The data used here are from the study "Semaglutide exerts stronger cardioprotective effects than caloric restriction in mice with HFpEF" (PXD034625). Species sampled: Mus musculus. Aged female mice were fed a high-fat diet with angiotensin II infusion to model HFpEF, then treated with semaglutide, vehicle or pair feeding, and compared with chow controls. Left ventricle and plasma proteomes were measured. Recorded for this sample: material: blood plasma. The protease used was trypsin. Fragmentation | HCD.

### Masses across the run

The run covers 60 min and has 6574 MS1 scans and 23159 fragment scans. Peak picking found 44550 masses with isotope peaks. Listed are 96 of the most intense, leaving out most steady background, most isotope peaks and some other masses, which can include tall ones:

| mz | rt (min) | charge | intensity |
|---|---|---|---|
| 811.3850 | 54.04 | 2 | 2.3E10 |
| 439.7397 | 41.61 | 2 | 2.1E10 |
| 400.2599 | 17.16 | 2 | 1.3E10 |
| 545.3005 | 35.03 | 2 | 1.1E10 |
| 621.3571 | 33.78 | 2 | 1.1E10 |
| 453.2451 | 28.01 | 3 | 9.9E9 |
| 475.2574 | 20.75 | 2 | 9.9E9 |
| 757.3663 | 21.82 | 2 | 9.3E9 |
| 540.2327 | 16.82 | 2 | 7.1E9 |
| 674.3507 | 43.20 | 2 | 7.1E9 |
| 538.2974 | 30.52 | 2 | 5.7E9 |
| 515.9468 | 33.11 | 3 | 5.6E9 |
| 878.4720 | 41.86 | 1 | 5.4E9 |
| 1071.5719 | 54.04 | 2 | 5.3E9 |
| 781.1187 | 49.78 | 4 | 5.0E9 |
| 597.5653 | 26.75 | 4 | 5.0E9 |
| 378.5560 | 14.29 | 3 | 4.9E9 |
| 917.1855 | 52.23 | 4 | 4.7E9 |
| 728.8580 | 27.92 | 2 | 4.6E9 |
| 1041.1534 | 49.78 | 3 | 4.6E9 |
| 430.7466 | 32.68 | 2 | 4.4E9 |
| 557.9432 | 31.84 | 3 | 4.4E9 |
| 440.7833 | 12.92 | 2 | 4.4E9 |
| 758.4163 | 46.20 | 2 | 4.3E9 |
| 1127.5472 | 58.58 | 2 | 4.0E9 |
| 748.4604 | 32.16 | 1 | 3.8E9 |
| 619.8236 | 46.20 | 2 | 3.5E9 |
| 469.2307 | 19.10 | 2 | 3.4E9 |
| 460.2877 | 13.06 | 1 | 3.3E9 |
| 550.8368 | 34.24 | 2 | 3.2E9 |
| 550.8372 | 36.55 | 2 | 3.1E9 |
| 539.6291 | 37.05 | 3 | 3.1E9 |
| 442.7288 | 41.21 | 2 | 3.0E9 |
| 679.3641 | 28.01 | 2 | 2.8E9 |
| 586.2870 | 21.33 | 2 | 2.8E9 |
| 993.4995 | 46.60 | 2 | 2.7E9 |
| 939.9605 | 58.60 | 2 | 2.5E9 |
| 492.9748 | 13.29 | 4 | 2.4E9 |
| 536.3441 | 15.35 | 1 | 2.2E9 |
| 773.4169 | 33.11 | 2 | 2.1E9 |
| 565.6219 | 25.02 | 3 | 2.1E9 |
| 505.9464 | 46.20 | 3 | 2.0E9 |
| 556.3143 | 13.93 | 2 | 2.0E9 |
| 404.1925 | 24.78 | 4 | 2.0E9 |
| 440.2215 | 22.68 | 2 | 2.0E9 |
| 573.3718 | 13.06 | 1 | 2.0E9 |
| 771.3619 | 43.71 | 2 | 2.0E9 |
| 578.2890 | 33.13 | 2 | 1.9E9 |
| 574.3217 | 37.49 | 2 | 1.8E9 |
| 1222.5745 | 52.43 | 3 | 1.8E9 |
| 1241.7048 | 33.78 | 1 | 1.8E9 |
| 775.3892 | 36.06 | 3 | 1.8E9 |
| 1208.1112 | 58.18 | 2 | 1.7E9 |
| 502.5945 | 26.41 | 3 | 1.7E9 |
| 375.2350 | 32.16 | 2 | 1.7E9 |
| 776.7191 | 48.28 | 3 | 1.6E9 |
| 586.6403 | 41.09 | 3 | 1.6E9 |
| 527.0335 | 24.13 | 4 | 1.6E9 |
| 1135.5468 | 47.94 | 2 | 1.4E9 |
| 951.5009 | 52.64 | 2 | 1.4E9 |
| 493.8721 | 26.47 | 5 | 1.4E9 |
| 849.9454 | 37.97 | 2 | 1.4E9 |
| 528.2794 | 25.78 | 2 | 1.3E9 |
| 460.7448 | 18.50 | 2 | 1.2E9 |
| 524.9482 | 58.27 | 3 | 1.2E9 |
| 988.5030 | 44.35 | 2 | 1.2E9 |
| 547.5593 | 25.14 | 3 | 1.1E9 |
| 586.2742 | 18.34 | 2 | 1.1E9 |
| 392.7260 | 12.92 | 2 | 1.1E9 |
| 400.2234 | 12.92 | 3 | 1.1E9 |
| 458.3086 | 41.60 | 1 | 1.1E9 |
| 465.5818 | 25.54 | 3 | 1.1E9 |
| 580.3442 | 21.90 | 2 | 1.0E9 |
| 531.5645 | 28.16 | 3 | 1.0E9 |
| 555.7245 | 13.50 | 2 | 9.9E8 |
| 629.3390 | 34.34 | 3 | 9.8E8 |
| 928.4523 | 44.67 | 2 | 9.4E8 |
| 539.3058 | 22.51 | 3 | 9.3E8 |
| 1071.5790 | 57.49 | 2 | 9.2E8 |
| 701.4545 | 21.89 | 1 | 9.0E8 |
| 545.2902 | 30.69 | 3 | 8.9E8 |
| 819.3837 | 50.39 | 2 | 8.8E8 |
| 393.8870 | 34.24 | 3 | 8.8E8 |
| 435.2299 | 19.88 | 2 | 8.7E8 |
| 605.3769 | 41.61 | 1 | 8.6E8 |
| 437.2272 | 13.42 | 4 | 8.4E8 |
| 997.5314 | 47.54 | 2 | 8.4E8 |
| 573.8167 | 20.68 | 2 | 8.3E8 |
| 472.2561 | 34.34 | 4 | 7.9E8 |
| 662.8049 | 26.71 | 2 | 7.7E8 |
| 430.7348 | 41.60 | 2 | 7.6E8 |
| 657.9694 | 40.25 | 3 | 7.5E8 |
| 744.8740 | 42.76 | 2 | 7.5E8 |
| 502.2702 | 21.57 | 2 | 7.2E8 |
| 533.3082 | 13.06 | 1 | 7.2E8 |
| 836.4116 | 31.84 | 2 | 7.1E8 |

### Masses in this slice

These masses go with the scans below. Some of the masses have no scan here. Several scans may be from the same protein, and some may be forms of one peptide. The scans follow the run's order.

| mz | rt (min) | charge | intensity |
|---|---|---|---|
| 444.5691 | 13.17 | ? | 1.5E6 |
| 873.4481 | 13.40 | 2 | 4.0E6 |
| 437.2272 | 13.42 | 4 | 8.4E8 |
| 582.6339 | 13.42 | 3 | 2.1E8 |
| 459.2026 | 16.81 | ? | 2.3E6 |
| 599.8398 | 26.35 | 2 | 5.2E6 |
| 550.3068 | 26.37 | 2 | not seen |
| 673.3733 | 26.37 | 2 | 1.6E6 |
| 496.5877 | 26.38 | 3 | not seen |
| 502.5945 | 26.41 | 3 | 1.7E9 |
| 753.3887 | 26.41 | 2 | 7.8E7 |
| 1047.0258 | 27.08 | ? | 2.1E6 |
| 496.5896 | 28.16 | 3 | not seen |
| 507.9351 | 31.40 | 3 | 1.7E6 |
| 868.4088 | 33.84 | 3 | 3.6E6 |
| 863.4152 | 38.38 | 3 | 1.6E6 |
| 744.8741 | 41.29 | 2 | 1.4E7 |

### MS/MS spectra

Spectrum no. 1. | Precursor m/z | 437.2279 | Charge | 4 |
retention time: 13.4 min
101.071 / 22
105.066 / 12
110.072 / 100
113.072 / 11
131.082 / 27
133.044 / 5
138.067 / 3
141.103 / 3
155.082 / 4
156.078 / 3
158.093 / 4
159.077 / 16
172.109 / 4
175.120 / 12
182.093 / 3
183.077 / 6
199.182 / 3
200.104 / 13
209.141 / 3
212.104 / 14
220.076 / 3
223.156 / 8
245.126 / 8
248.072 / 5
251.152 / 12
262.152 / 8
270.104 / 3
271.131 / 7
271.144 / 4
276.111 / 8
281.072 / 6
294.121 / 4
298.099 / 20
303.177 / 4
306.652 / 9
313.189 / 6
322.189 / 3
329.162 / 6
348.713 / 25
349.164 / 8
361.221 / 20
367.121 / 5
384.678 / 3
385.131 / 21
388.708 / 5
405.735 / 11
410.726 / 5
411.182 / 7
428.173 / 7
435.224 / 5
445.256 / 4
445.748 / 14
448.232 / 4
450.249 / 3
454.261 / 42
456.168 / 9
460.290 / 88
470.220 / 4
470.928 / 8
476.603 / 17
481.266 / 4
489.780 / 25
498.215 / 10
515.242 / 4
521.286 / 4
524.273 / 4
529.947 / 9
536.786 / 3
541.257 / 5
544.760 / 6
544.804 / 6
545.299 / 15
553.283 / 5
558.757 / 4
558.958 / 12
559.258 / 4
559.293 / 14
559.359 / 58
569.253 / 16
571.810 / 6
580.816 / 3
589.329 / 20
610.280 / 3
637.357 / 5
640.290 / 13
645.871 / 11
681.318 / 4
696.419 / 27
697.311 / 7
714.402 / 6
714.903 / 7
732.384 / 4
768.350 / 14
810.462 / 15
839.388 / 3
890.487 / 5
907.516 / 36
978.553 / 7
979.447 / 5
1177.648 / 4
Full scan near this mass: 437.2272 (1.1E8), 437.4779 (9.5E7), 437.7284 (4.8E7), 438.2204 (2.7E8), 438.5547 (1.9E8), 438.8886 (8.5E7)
Assignment: ASC(+57.02)HLAQAPNHVVVSR [99%]
From: Serotransferrin (Tf, Q921I1)
Peaks accounted for: imm(Q) = 101.071; imm(H) = 110.072; a2 = 131.082; imm(C(cam)) = 133.044; y1-NH3 = 158.093; b2 = 159.077; y3-H2O^2 = 172.109; y1 = 175.120; int. AQ = 200.104; int. PN = 212.104; int. SC(+57.02)-CO = 220.076; int. HL-CO = 223.156; y2-NH3 = 245.126; int. SC(+57.02) = 248.072; int. HL = 251.152; y2 = 262.152; int. C(+57.02)H-CO = 270.104; int. AQA = 271.144; int. C(+57.02)H = 298.099; y8^3 = 303.177; int. LAQ = 313.189; int. HLA = 322.189; y6^2 = 348.713; int. PNH = 349.164; y3 = 361.221; int. SC(+57.02)H-H2O = 367.121; b7^2 = 384.678; int. SC(+57.02)H = 385.131; y7^2 = 405.735; int. C(+57.02)HL = 411.182; a4 = 428.173; y8-H2O^2 = 445.256; y8-NH3^2 = 445.748; int. PNHV = 448.232; int. HLAQ = 450.249; y8^2 = 454.261; b4 = 456.168; y4 = 460.290; y13^3 = 476.603; y9-NH3^2 = 481.266; y9^2 = 489.780; int. SC(+57.02)HL = 498.215; y14^3 = 529.947; a5 = 541.257; y10-H2O^2 = 544.804; y10-NH3^2 = 545.299; y15^3 = 558.958; y15^3 13C = 559.293; y5 = 559.359; b5 = 569.253; y11-NH3^2 = 580.816; y11^2 = 589.329; y12-NH3^2 = 637.357; b6 = 640.290; y12^2 = 645.871; y6 = 696.419; y13^2 = 714.402; y13^2 13C = 714.903; b7 = 768.350; y7 = 810.462; b8 = 839.388; y8-NH3 = 890.487; y8 = 907.516; y9 = 978.553; y11 = 1177.648

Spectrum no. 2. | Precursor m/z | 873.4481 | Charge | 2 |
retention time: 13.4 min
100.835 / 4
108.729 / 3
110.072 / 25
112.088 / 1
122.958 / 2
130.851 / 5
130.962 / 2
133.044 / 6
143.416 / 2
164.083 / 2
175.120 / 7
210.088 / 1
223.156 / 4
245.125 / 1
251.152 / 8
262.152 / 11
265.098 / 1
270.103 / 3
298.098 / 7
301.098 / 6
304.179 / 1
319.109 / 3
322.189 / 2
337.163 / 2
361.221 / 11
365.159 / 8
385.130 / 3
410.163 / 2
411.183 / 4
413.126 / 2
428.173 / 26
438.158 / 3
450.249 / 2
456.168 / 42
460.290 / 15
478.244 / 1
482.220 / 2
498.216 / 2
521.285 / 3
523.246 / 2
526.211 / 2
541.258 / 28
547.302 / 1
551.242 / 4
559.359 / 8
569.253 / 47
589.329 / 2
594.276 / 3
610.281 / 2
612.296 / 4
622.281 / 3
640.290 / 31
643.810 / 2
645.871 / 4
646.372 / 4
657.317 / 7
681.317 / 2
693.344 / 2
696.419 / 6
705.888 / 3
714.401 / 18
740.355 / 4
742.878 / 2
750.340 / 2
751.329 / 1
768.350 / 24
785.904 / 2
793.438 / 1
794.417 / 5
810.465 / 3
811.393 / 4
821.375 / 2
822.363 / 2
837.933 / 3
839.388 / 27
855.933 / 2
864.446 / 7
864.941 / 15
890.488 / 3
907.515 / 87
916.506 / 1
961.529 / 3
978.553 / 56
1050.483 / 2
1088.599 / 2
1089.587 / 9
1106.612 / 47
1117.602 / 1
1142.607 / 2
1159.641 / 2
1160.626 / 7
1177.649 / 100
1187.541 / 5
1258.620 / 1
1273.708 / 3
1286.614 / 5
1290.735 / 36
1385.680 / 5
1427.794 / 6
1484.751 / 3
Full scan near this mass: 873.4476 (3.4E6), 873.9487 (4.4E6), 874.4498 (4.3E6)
The same neutral mass as scan 1, at another charge and at about the same time. The peaks in common include scan 1's y6, y7, y8, y9, y11, y11^2, y12^2 and y13^2.
Assignment: ASC(+57.02)HLAQAPNHVVVSR [99%]
From: Serotransferrin (Tf, Q921I1)
Peaks accounted for: imm(H) = 110.072; imm(R-NH3) = 112.088; imm(C(cam)) = 133.044; y1 = 175.120; int. HL-CO = 223.156; y2-NH3 = 245.125; int. HL = 251.152; y2 = 262.152; int. C(+57.02)H-CO = 270.103; int. C(+57.02)H = 298.098; b3-H2O = 301.098; b3 = 319.109; int. HLA = 322.189; y3 = 361.221; int. SC(+57.02)H = 385.130; int. C(+57.02)HL = 411.183; a4 = 428.173; b4-H2O = 438.158; int. HLAQ = 450.249; b4 = 456.168; y4 = 460.290; int. C(+57.02)HLA = 482.220; int. SC(+57.02)HL = 498.216; a5 = 541.258; int. PNHVV = 547.302; b5-H2O = 551.242; y5 = 559.359; b5 = 569.253; y11^2 = 589.329; b11^2 = 594.276; a6 = 612.296; b6-H2O = 622.281; b6 = 640.290; b12^2 = 643.810; y12^2 = 645.871; int. PNHVVV = 646.372; b13^2 = 693.344; y6 = 696.419; y13-NH3^2 = 705.888; y13^2 = 714.401; a7 = 740.355; b14^2 = 742.878; b7-H2O = 750.340; b7-NH3 = 751.329; b7 = 768.350; y14-NH3^2 = 785.904; y7-NH3 = 793.438; y14^2 = 794.417; y7 = 810.465; a8 = 811.393; b8-H2O = 821.375; b8-NH3 = 822.363; y15^2 = 837.933; b8 = 839.388; precursor-H2O^2 = 864.446; precursor-NH3^2 = 864.941; y8-NH3 = 890.488; y8 = 907.515; y9-NH3 = 961.529; y9 = 978.553; b10 = 1050.483; y10-H2O = 1088.599; y10-NH3 = 1089.587; y10 = 1106.612; y11-H2O = 1159.641; y11-NH3 = 1160.626; y11 = 1177.649; b11 = 1187.541; a12 = 1258.620; y12-NH3 = 1273.708; b12 = 1286.614; y12 = 1290.735; b13 = 1385.680; y13 = 1427.794; b14 = 1484.751

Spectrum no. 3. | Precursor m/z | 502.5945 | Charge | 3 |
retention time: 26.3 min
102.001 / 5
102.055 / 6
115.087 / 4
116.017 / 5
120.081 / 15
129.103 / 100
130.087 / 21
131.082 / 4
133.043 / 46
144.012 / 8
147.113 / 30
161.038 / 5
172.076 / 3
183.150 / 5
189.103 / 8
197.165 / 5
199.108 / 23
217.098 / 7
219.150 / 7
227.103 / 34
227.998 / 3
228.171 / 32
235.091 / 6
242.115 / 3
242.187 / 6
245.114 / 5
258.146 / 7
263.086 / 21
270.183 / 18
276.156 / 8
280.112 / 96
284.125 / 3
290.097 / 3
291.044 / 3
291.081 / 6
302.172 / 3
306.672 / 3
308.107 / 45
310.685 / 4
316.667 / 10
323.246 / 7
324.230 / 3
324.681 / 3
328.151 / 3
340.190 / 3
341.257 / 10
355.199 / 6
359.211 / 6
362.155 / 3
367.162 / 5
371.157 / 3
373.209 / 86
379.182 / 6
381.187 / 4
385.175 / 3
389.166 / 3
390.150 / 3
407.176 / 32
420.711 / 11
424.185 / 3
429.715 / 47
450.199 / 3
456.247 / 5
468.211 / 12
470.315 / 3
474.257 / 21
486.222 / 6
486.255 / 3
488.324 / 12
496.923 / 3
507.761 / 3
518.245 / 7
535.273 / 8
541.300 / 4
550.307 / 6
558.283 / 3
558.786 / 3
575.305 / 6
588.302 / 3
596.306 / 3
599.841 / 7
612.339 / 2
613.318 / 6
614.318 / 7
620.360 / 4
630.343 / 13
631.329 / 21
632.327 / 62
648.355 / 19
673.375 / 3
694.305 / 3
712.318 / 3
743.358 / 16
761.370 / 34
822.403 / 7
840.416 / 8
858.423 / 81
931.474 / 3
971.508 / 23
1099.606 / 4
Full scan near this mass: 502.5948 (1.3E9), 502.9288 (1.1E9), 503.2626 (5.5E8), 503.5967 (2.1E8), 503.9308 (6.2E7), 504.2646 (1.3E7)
Assignment: C(+57.02)FVKLPEGTTPEK [99%]
From: Serotransferrin (Tf, Q921I1)
Peaks accounted for: imm(E) = 102.055; imm(F) = 120.081; y1-H2O = 129.103; y1-NH3 = 130.087; a1 = 133.043; y1 = 147.113; int. TP = 199.108; int. PE = 227.103; int. VK = 228.171; int. KL = 242.187; y2-H2O = 258.146; y2 = 276.156; a2 = 280.112; int. PEG = 284.125; b2-H2O = 290.097; b2 = 308.107; y6^2 = 316.667; b5^2 = 324.681; int. TPE = 328.151; int. LPE = 340.190; int. VKL = 341.257; y3-H2O = 355.199; y3 = 373.209; a3 = 379.182; y7^2 = 381.187; int. PEGT = 385.175; b3-H2O = 389.166; b3 = 407.176; y8-H2O^2 = 420.711; y8^2 = 429.715; y4-H2O = 456.247; y4 = 474.257; int. PEGTT = 486.222; y9^2 = 486.255; int. FVKL = 488.324; precursor-NH3^3 = 496.923; b9-H2O^2 = 507.761; b4-NH3 = 518.245; b4 = 535.273; y10-H2O^2 = 541.300; y10^2 = 550.307; y5-NH3 = 558.283; y5 = 575.305; y11^2 = 599.841; y6-H2O = 614.318; a5 = 620.360; b5-H2O = 630.343; b5-NH3 = 631.329; y6 = 632.327; b5 = 648.355; y12^2 = 673.375; y7-H2O = 743.358; y7 = 761.370; y8-H2O = 840.416; y8 = 858.423; b8 = 931.474; y9 = 971.508; y10 = 1099.606

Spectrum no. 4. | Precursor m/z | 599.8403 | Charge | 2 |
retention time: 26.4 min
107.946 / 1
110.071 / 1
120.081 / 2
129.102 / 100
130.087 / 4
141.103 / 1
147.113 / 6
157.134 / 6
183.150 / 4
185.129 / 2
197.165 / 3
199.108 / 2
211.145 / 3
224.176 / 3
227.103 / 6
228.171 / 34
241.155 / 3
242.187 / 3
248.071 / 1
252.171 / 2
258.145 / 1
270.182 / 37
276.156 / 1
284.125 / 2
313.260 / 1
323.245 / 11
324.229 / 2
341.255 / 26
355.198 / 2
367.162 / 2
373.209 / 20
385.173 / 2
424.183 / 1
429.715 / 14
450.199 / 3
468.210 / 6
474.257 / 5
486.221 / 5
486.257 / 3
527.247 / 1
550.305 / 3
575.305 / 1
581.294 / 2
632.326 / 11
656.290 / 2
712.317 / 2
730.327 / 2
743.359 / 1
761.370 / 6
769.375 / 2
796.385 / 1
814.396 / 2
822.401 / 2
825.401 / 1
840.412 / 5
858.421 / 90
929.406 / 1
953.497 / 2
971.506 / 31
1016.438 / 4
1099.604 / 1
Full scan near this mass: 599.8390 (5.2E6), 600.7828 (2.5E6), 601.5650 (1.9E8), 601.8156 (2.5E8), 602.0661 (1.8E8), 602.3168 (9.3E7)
Compared with scan 3, the neutral mass is about 307.10 Da lighter. Shared peaks include scan 3's y6, y7, y8, y8^2, y9, y9^2, y10 and y10^2. Moved by the same mass: scan 3's b4 to 228.171 (b2 here), b5 to 341.255 (b3 here).
Assignment: VKLPEGTTPEK [99%]
From: Serotransferrin (Tf, Q921I1)
Peaks accounted for: y1-H2O = 129.102; y1-NH3 = 130.087; y1 = 147.113; int. TP = 199.108; b2-NH3 = 211.145; int. PE = 227.103; b2 = 228.171; int. KL = 242.187; y2-H2O = 258.145; y2 = 276.156; int. PEG = 284.125; a3 = 313.260; b3-H2O = 323.245; b3-NH3 = 324.229; b3 = 341.255; y3-H2O = 355.198; y3 = 373.209; int. PEGT = 385.173; y8^2 = 429.715; y4 = 474.257; int. PEGTT = 486.221; y9^2 = 486.257; y10^2 = 550.305; y5 = 575.305; y6 = 632.326; y7-H2O = 743.359; y7 = 761.370; y8-H2O = 840.412; y8 = 858.421; y9-H2O = 953.497; y9 = 971.506; y10 = 1099.604

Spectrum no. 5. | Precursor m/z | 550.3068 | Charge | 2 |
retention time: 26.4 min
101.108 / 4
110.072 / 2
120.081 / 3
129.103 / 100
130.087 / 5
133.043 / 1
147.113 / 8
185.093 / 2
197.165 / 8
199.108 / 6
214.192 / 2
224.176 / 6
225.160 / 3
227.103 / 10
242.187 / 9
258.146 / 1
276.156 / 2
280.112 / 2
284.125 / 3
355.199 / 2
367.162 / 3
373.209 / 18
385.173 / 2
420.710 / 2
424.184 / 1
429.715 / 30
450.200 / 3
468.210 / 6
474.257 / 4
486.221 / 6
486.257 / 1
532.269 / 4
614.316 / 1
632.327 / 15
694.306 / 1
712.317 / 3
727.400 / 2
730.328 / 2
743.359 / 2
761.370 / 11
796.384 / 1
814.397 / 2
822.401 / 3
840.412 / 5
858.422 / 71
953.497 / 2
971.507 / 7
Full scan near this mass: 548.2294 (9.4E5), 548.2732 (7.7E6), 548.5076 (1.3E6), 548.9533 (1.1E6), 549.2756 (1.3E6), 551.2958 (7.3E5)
Relative to scan 4, this peptide measures about 99.07 Da lighter. Shared peaks include that scan's y3, y4, y6, y7, y8, y8^2, y9 and y9^2. Moved by the same mass: that scan's b3 to 242.187 (b2 here).
Assignment: KLPEGTTPEK [90%]
From: Serotransferrin (Tf, Q921I1)
Peaks accounted for: a1 = 101.108; y1-H2O = 129.103; y1-NH3 = 130.087; y1 = 147.113; int. TP = 199.108; a2 = 214.192; b2-H2O = 224.176; b2-NH3 = 225.160; int. PE = 227.103; b2 = 242.187; y2-H2O = 258.146; y2 = 276.156; int. PEG = 284.125; y3-H2O = 355.199; y3 = 373.209; int. PEGT = 385.173; y8-H2O^2 = 420.710; y8^2 = 429.715; y4 = 474.257; int. PEGTT = 486.221; y9^2 = 486.257; y6-H2O = 614.316; y6 = 632.327; b7 = 727.400; y7-H2O = 743.359; y7 = 761.370; y8-H2O = 840.412; y8 = 858.422; b9 = 953.497; y9 = 971.507

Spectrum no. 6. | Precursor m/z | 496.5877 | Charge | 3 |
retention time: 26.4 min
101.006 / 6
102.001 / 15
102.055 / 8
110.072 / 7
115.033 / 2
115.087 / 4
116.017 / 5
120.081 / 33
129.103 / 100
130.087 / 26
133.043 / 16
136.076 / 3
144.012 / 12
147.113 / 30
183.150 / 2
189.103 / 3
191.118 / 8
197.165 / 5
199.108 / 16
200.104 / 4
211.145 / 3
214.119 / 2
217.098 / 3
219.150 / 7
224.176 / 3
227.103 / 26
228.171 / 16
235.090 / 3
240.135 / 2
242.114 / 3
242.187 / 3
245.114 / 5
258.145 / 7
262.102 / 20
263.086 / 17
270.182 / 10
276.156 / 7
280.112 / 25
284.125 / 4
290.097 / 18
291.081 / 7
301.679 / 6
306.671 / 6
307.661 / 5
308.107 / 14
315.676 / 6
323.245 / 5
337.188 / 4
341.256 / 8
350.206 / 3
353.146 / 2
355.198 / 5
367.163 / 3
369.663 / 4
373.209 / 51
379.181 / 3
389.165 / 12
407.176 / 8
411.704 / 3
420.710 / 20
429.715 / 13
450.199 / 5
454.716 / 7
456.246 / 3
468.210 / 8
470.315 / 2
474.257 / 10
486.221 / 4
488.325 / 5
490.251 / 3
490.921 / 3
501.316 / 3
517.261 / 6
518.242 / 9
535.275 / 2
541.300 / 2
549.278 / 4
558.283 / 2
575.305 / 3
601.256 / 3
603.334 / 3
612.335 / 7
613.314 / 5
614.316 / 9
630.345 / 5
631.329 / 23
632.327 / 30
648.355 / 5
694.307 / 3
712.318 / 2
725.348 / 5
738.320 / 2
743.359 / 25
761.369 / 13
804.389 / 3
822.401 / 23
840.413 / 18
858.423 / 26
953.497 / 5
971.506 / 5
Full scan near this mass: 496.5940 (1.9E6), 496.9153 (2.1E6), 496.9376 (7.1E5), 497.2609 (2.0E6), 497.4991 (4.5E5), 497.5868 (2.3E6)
Assignment: no peptide assigned

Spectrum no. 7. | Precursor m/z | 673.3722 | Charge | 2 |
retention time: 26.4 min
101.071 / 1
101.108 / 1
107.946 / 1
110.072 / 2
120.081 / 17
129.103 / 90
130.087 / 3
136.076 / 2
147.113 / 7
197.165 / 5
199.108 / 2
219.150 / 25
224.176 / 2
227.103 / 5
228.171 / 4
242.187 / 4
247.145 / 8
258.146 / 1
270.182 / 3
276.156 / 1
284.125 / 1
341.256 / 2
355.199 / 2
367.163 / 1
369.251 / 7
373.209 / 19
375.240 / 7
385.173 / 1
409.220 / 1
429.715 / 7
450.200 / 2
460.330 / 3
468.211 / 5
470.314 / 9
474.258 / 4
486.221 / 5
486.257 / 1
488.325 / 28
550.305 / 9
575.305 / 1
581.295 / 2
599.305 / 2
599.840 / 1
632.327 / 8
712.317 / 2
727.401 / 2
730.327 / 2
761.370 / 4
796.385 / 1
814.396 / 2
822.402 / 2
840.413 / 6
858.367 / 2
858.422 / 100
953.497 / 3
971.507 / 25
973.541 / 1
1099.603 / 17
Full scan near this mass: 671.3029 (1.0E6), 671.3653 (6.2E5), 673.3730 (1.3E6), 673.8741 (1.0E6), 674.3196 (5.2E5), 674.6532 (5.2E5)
Against scan 4, the neutral mass is about 147.06 Da heavier. The two peak together, so the shorter may have broken off the longer in the ion source. Shared peaks include scan 4's y6, y7, y8, y8^2, y9, y9^2, y10 and y10^2. Moved by the same mass: that scan's b2 to 375.240 (b3 here), b3 to 488.325 (b4 here).
Assignment: FVKLPEGTTPEK [99%]
From: Serotransferrin (Tf, Q921I1)
Peaks accounted for: imm(K) = 101.108; imm(F) = 120.081; y1-H2O = 129.103; y1-NH3 = 130.087; y1 = 147.113; int. TP = 199.108; a2 = 219.150; int. PE = 227.103; int. VK = 228.171; int. KL = 242.187; b2 = 247.145; y2-H2O = 258.146; y2 = 276.156; int. PEG = 284.125; int. VKL = 341.256; y3-H2O = 355.199; y3 = 373.209; b3 = 375.240; int. PEGT = 385.173; y8^2 = 429.715; a4 = 460.330; b4-H2O = 470.314; y4 = 474.258; int. PEGTT = 486.221; y9^2 = 486.257; b4 = 488.325; y10^2 = 550.305; y5 = 575.305; y11^2 = 599.840; y6 = 632.327; y7 = 761.370; y8-H2O = 840.413; y8 = 858.422; y9-H2O = 953.497; y9 = 971.507; b9 = 973.541; y10 = 1099.603

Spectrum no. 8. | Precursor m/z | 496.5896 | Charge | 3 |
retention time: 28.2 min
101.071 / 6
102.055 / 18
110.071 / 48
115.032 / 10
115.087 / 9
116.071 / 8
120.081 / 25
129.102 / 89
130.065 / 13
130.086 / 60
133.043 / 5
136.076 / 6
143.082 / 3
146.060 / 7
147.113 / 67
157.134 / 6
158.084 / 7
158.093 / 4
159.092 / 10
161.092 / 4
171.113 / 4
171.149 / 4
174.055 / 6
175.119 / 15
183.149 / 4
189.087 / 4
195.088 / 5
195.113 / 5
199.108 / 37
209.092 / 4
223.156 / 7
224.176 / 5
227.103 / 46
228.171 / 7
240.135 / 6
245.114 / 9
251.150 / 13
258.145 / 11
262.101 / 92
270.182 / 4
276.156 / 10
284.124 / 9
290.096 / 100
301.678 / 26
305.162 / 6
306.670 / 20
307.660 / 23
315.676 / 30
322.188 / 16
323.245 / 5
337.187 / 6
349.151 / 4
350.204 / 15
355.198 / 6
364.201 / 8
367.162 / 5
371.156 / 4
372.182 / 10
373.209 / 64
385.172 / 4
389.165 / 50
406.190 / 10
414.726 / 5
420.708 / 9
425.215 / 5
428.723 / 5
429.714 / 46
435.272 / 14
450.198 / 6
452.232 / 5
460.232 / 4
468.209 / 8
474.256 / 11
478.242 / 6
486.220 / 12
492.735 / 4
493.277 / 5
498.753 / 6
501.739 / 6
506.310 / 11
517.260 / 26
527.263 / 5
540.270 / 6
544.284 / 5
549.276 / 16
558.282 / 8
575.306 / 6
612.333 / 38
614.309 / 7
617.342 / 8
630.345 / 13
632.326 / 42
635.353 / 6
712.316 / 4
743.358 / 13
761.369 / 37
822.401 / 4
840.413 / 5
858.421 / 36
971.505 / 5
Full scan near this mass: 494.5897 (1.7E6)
Assignment: no reliable match

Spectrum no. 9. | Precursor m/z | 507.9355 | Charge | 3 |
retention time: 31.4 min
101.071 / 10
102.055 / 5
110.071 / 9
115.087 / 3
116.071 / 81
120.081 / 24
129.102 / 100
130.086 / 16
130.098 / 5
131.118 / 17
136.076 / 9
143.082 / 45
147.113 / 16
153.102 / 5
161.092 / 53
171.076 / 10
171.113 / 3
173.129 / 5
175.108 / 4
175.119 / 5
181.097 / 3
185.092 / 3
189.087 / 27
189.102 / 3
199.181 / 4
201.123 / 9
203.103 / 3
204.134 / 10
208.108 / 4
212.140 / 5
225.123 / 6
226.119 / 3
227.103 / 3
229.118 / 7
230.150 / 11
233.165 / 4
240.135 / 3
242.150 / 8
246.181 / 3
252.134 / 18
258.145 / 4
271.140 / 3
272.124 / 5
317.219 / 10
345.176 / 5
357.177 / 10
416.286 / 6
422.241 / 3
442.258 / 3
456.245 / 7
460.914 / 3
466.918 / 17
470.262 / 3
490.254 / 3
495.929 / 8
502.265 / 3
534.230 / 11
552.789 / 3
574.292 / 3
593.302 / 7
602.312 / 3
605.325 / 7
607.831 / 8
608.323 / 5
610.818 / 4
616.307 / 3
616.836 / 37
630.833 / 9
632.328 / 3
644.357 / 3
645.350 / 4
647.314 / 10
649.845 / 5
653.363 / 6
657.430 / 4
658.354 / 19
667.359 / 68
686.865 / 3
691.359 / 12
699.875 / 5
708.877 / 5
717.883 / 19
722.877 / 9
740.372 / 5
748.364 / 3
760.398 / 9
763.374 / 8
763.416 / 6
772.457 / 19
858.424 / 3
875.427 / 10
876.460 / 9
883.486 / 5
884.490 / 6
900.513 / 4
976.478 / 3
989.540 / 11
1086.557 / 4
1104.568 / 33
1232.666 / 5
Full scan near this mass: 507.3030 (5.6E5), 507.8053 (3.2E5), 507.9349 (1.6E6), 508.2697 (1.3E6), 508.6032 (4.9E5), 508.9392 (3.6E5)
Assignment: STTKDLLFRDDT(-18.01)K [85%]
From: Serotransferrin (Tf, Q921I1)
Peaks accounted for: imm(F) = 120.081; y1-H2O = 129.102; y1-NH3 = 130.086; y1 = 147.113; a2 = 161.092; b2-H2O = 171.076; b2 = 189.087; y2-H2O = 212.140; y2 = 230.150; b3-H2O = 272.124; y3 = 345.176; precursor-NH3^3 = 502.265; int. FRDD = 534.230; y9^2 = 552.789; y10-H2O^2 = 607.831; y10-NH3^2 = 608.323; y5 = 616.307; y10^2 = 616.836; y11-H2O^2 = 658.354; y11^2 = 667.359; y12-H2O^2 = 708.877; y12^2 = 717.883; y6 = 763.374; y7 = 876.460; y8 = 989.540; y9-H2O = 1086.557; y9 = 1104.568; y10 = 1232.666

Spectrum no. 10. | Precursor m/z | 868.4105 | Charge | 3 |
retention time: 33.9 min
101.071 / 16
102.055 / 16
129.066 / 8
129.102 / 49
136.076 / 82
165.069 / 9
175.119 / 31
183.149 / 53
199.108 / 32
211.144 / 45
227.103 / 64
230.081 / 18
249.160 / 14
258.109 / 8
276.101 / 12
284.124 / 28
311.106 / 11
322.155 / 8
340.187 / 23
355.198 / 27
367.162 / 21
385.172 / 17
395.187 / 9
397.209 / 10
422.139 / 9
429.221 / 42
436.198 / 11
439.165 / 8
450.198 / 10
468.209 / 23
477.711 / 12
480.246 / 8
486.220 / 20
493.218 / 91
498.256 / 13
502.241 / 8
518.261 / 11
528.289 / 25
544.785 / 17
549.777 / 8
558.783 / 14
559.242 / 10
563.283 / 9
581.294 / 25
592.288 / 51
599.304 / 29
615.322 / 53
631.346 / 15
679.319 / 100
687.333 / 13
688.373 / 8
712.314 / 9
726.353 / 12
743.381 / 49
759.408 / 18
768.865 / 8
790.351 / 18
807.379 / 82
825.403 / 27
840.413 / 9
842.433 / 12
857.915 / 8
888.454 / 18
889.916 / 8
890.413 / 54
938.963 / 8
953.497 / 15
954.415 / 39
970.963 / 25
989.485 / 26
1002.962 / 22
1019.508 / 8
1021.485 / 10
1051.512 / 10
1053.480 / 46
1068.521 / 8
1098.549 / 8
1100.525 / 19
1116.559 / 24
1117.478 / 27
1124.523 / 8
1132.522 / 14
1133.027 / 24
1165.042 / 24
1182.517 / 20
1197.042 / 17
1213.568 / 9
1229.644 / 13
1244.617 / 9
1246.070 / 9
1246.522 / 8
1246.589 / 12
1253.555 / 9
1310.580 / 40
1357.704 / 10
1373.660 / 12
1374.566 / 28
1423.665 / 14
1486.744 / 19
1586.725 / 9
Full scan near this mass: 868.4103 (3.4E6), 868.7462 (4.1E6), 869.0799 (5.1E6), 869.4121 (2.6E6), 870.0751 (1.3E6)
Assignment: LPEGTTPEKYLGAEYM(+15.99)QSVGNM(+15.99)R [98%]
From: Serotransferrin (Tf, Q921I1)
Peaks accounted for: imm(Q) = 101.071; imm(E) = 102.055; int. GA = 129.066; imm(Y) = 136.076; y1 = 175.119; a2 = 183.149; int. TP = 199.108; b2 = 211.144; int. PE = 227.103; int. GAE = 258.109; int. M(+15.99)Q = 276.101; int. PEG = 284.124; int. YM(+15.99) = 311.106; y2 = 322.155; b3 = 340.187; int. PEK = 355.198; int. PEGT = 385.172; y7-H2O^2 = 395.187; b4 = 397.209; y4-CH4SO = 429.221; y3 = 436.198; int. YM(+15.99)Q = 439.165; y8^2 = 477.711; b5-H2O = 480.246; int. PEGTT = 486.220; y4 = 493.218; b5 = 498.256; int. PEKY = 518.261; y5-CH4SO = 528.289; b10-H2O^2 = 549.777; b10^2 = 558.783; y9^2 = 559.242; b6-H2O = 581.294; y5 = 592.288; b6 = 599.304; b11^2 = 615.322; int. PEKYL = 631.346; y6 = 679.319; y7-CH4SO = 743.381; y7-NH3 = 790.351; y7 = 807.379; b8 = 825.403; y15-CH4SO^2 = 857.915; y15^2 = 889.916; b16-NH3^2 = 890.413; b9 = 953.497; y8 = 954.415; y17-CH4SO^2 = 970.963; y17^2 = 1002.962; y18-CH4SO^2 = 1021.485; y18^2 = 1053.480; b10-H2O = 1098.549; y20-CH4SO^2 = 1100.525; b10 = 1116.559; y9 = 1117.478; y20^2 = 1132.522; b21-NH3^2 = 1133.027; y21-CH4SO^2 = 1165.042; y10-CH4SO = 1182.517; y21^2 = 1197.042; b11 = 1229.644; y10 = 1246.522; y11-CH4SO = 1253.555; y12-CH4SO = 1310.580; b13 = 1357.704; y13-CH4SO = 1423.665; b14 = 1486.744; y14-CH4SO = 1586.725

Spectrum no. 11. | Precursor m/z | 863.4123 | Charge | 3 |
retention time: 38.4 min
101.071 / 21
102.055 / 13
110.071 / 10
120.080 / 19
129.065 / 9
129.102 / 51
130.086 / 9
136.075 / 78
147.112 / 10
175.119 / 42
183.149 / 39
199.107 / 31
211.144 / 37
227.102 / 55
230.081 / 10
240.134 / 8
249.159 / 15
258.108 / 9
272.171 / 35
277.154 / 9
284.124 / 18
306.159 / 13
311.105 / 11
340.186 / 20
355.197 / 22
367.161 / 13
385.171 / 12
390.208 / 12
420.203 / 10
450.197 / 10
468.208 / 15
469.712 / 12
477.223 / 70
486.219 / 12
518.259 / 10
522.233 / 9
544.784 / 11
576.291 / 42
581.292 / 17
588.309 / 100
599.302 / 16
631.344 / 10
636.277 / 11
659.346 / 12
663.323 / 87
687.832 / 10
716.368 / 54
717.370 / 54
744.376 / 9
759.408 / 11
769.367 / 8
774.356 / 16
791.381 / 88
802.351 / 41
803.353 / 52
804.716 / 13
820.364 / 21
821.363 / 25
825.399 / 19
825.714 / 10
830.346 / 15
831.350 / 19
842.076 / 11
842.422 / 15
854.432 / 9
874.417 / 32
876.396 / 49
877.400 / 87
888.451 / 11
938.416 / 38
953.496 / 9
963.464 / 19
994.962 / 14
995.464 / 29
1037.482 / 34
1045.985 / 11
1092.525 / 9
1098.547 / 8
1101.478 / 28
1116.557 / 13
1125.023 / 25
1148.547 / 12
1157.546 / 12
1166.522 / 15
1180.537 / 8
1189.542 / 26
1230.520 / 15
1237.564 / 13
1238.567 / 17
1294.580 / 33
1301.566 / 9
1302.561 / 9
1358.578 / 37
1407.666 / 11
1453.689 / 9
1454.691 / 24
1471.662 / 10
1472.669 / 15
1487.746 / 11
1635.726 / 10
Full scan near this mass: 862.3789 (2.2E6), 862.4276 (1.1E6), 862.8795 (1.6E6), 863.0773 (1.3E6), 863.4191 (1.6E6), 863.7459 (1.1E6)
Assignment: LPEGTTPEKYLGAEYM(+15.99)QSVGNMR with an M+1 precursor [99%]
From: Serotransferrin (Tf, Q921I1)
Peaks accounted for: imm(Q) = 101.071; imm(E) = 102.055; imm(Y) = 136.075; y1 = 175.119; a2 = 183.149; b2 = 211.144; int. GAE = 258.108; int. PEG = 284.124; y2 = 306.159; b3 = 340.186; int. PEK = 355.197; int. PEGT = 385.171; y3 = 420.203; y8^2 = 469.712; y4 = 477.223; int. PEGTT = 486.219; int. PEKY = 518.259; y5 = 576.291; b6-H2O = 581.292; b6 = 599.302; int. PEKYL = 631.344; y6 = 663.323; y7-NH3 = 774.356; y7 = 791.381; b8 = 825.399; y8-CH4SO = 874.417; y8 = 938.416; b9 = 953.496; y17^2 = 994.962; y17^2 13C = 995.464; y9-CH4SO = 1037.482; b10-H2O = 1098.547; y9 = 1101.478; b10 = 1116.557; y10-CH4SO = 1166.522; y21-NH3^2 = 1180.537; y10 = 1230.520; y22^2 = 1237.564; y12-CH4SO = 1294.580; y11 = 1301.566; y11 13C = 1302.561; y12 = 1358.578; y13-CH4SO = 1407.666; y13 = 1471.662; y13 13C = 1472.669

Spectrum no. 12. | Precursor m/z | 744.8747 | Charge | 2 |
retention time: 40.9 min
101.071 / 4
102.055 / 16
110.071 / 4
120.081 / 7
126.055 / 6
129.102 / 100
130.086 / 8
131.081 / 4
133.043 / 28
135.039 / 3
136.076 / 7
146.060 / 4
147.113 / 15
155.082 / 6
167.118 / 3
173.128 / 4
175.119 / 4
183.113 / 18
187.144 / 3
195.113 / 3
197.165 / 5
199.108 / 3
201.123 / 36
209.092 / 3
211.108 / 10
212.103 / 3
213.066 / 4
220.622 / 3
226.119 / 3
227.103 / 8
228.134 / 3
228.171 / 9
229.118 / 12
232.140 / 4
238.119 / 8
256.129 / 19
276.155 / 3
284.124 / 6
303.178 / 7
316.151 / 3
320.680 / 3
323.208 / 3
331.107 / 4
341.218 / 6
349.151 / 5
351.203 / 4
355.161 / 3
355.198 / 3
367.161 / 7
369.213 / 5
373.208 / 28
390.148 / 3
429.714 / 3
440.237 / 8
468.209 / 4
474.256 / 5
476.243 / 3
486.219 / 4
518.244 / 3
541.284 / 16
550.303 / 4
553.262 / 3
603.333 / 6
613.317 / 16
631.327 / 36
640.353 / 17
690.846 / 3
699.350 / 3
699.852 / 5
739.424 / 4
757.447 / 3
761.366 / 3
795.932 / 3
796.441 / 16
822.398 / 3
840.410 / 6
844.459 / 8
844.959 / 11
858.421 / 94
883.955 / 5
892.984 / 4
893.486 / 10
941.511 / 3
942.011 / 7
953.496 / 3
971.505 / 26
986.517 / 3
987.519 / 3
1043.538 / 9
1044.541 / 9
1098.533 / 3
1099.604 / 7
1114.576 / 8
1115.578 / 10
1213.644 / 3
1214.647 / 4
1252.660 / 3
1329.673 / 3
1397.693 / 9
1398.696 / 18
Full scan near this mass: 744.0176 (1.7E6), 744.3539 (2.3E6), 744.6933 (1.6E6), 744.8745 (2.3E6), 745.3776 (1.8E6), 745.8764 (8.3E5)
Against scan 3, the neutral mass is about 17.03 Da lighter. The peaks in common include scan 3's y3, y4, y7, y8, y8^2, y9, y10 and y10^2. Moved by the same mass: scan 3's b3 to 390.148, b4 to 518.244, b5 to 631.327.
Assignment: C(+39.99)FVKLPEGTTPEK [70%]
From: Serotransferrin (Tf, Q921I1), if the peptide is right
Peaks accounted for: imm(E) = 102.055; imm(F) = 120.081; y1-H2O = 129.102; y1-NH3 = 130.086; y1 = 147.113; y2 = 276.155; int. PEG = 284.124; y3-H2O = 355.198; y3 = 373.208; b3 = 390.148; y8^2 = 429.714; y4 = 474.256; int. PEGTT = 486.219; b4 = 518.244; y10^2 = 550.303; a5 = 603.333; b5-H2O = 613.317; b5 = 631.327; y7 = 761.366; y8 = 858.421; y9-H2O = 953.496; y9 = 971.505; b10-H2O = 1098.533; y10 = 1099.604

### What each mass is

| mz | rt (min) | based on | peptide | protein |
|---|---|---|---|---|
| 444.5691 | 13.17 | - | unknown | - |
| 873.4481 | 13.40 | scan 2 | ASC(+57.02)HLAQAPNHVVVSR | Tf |
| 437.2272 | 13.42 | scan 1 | ASC(+57.02)HLAQAPNHVVVSR | Tf |
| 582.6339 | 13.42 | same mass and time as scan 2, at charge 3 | ASC(+57.02)HLAQAPNHVVVSR | Tf |
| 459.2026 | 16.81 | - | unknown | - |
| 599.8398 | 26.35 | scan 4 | VKLPEGTTPEK | Tf |
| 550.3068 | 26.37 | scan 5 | KLPEGTTPEK | Tf |
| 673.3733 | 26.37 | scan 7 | FVKLPEGTTPEK | Tf |
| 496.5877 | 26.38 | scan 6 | unknown | - |
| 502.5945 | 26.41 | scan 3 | C(+57.02)FVKLPEGTTPEK | Tf |
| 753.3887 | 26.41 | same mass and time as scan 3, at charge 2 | C(+57.02)FVKLPEGTTPEK | Tf |
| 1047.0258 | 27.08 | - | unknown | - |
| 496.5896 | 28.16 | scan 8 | unknown | - |
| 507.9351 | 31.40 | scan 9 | STTKDLLFRDDT(-18.01)K | Tf |
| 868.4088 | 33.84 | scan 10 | LPEGTTPEKYLGAEYM(+15.99)QSVGNM(+15.99)R | Tf |
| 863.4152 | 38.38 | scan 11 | LPEGTTPEKYLGAEYM(+15.99)QSVGNMR with an M+1 precursor | Tf |
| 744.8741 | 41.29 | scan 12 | C(+39.99)FVKLPEGTTPEK (uncertain) | Tf, if the peptide is right |

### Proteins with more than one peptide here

- Scans 1, 2, 3, 4, 5, 7, 9, 10 and 11: 7 peptides of Serotransferrin (Tf, Q921I1). These scans cover residues 595-610 and 642-681 of its 697 residues. Scan 12 may belong here too.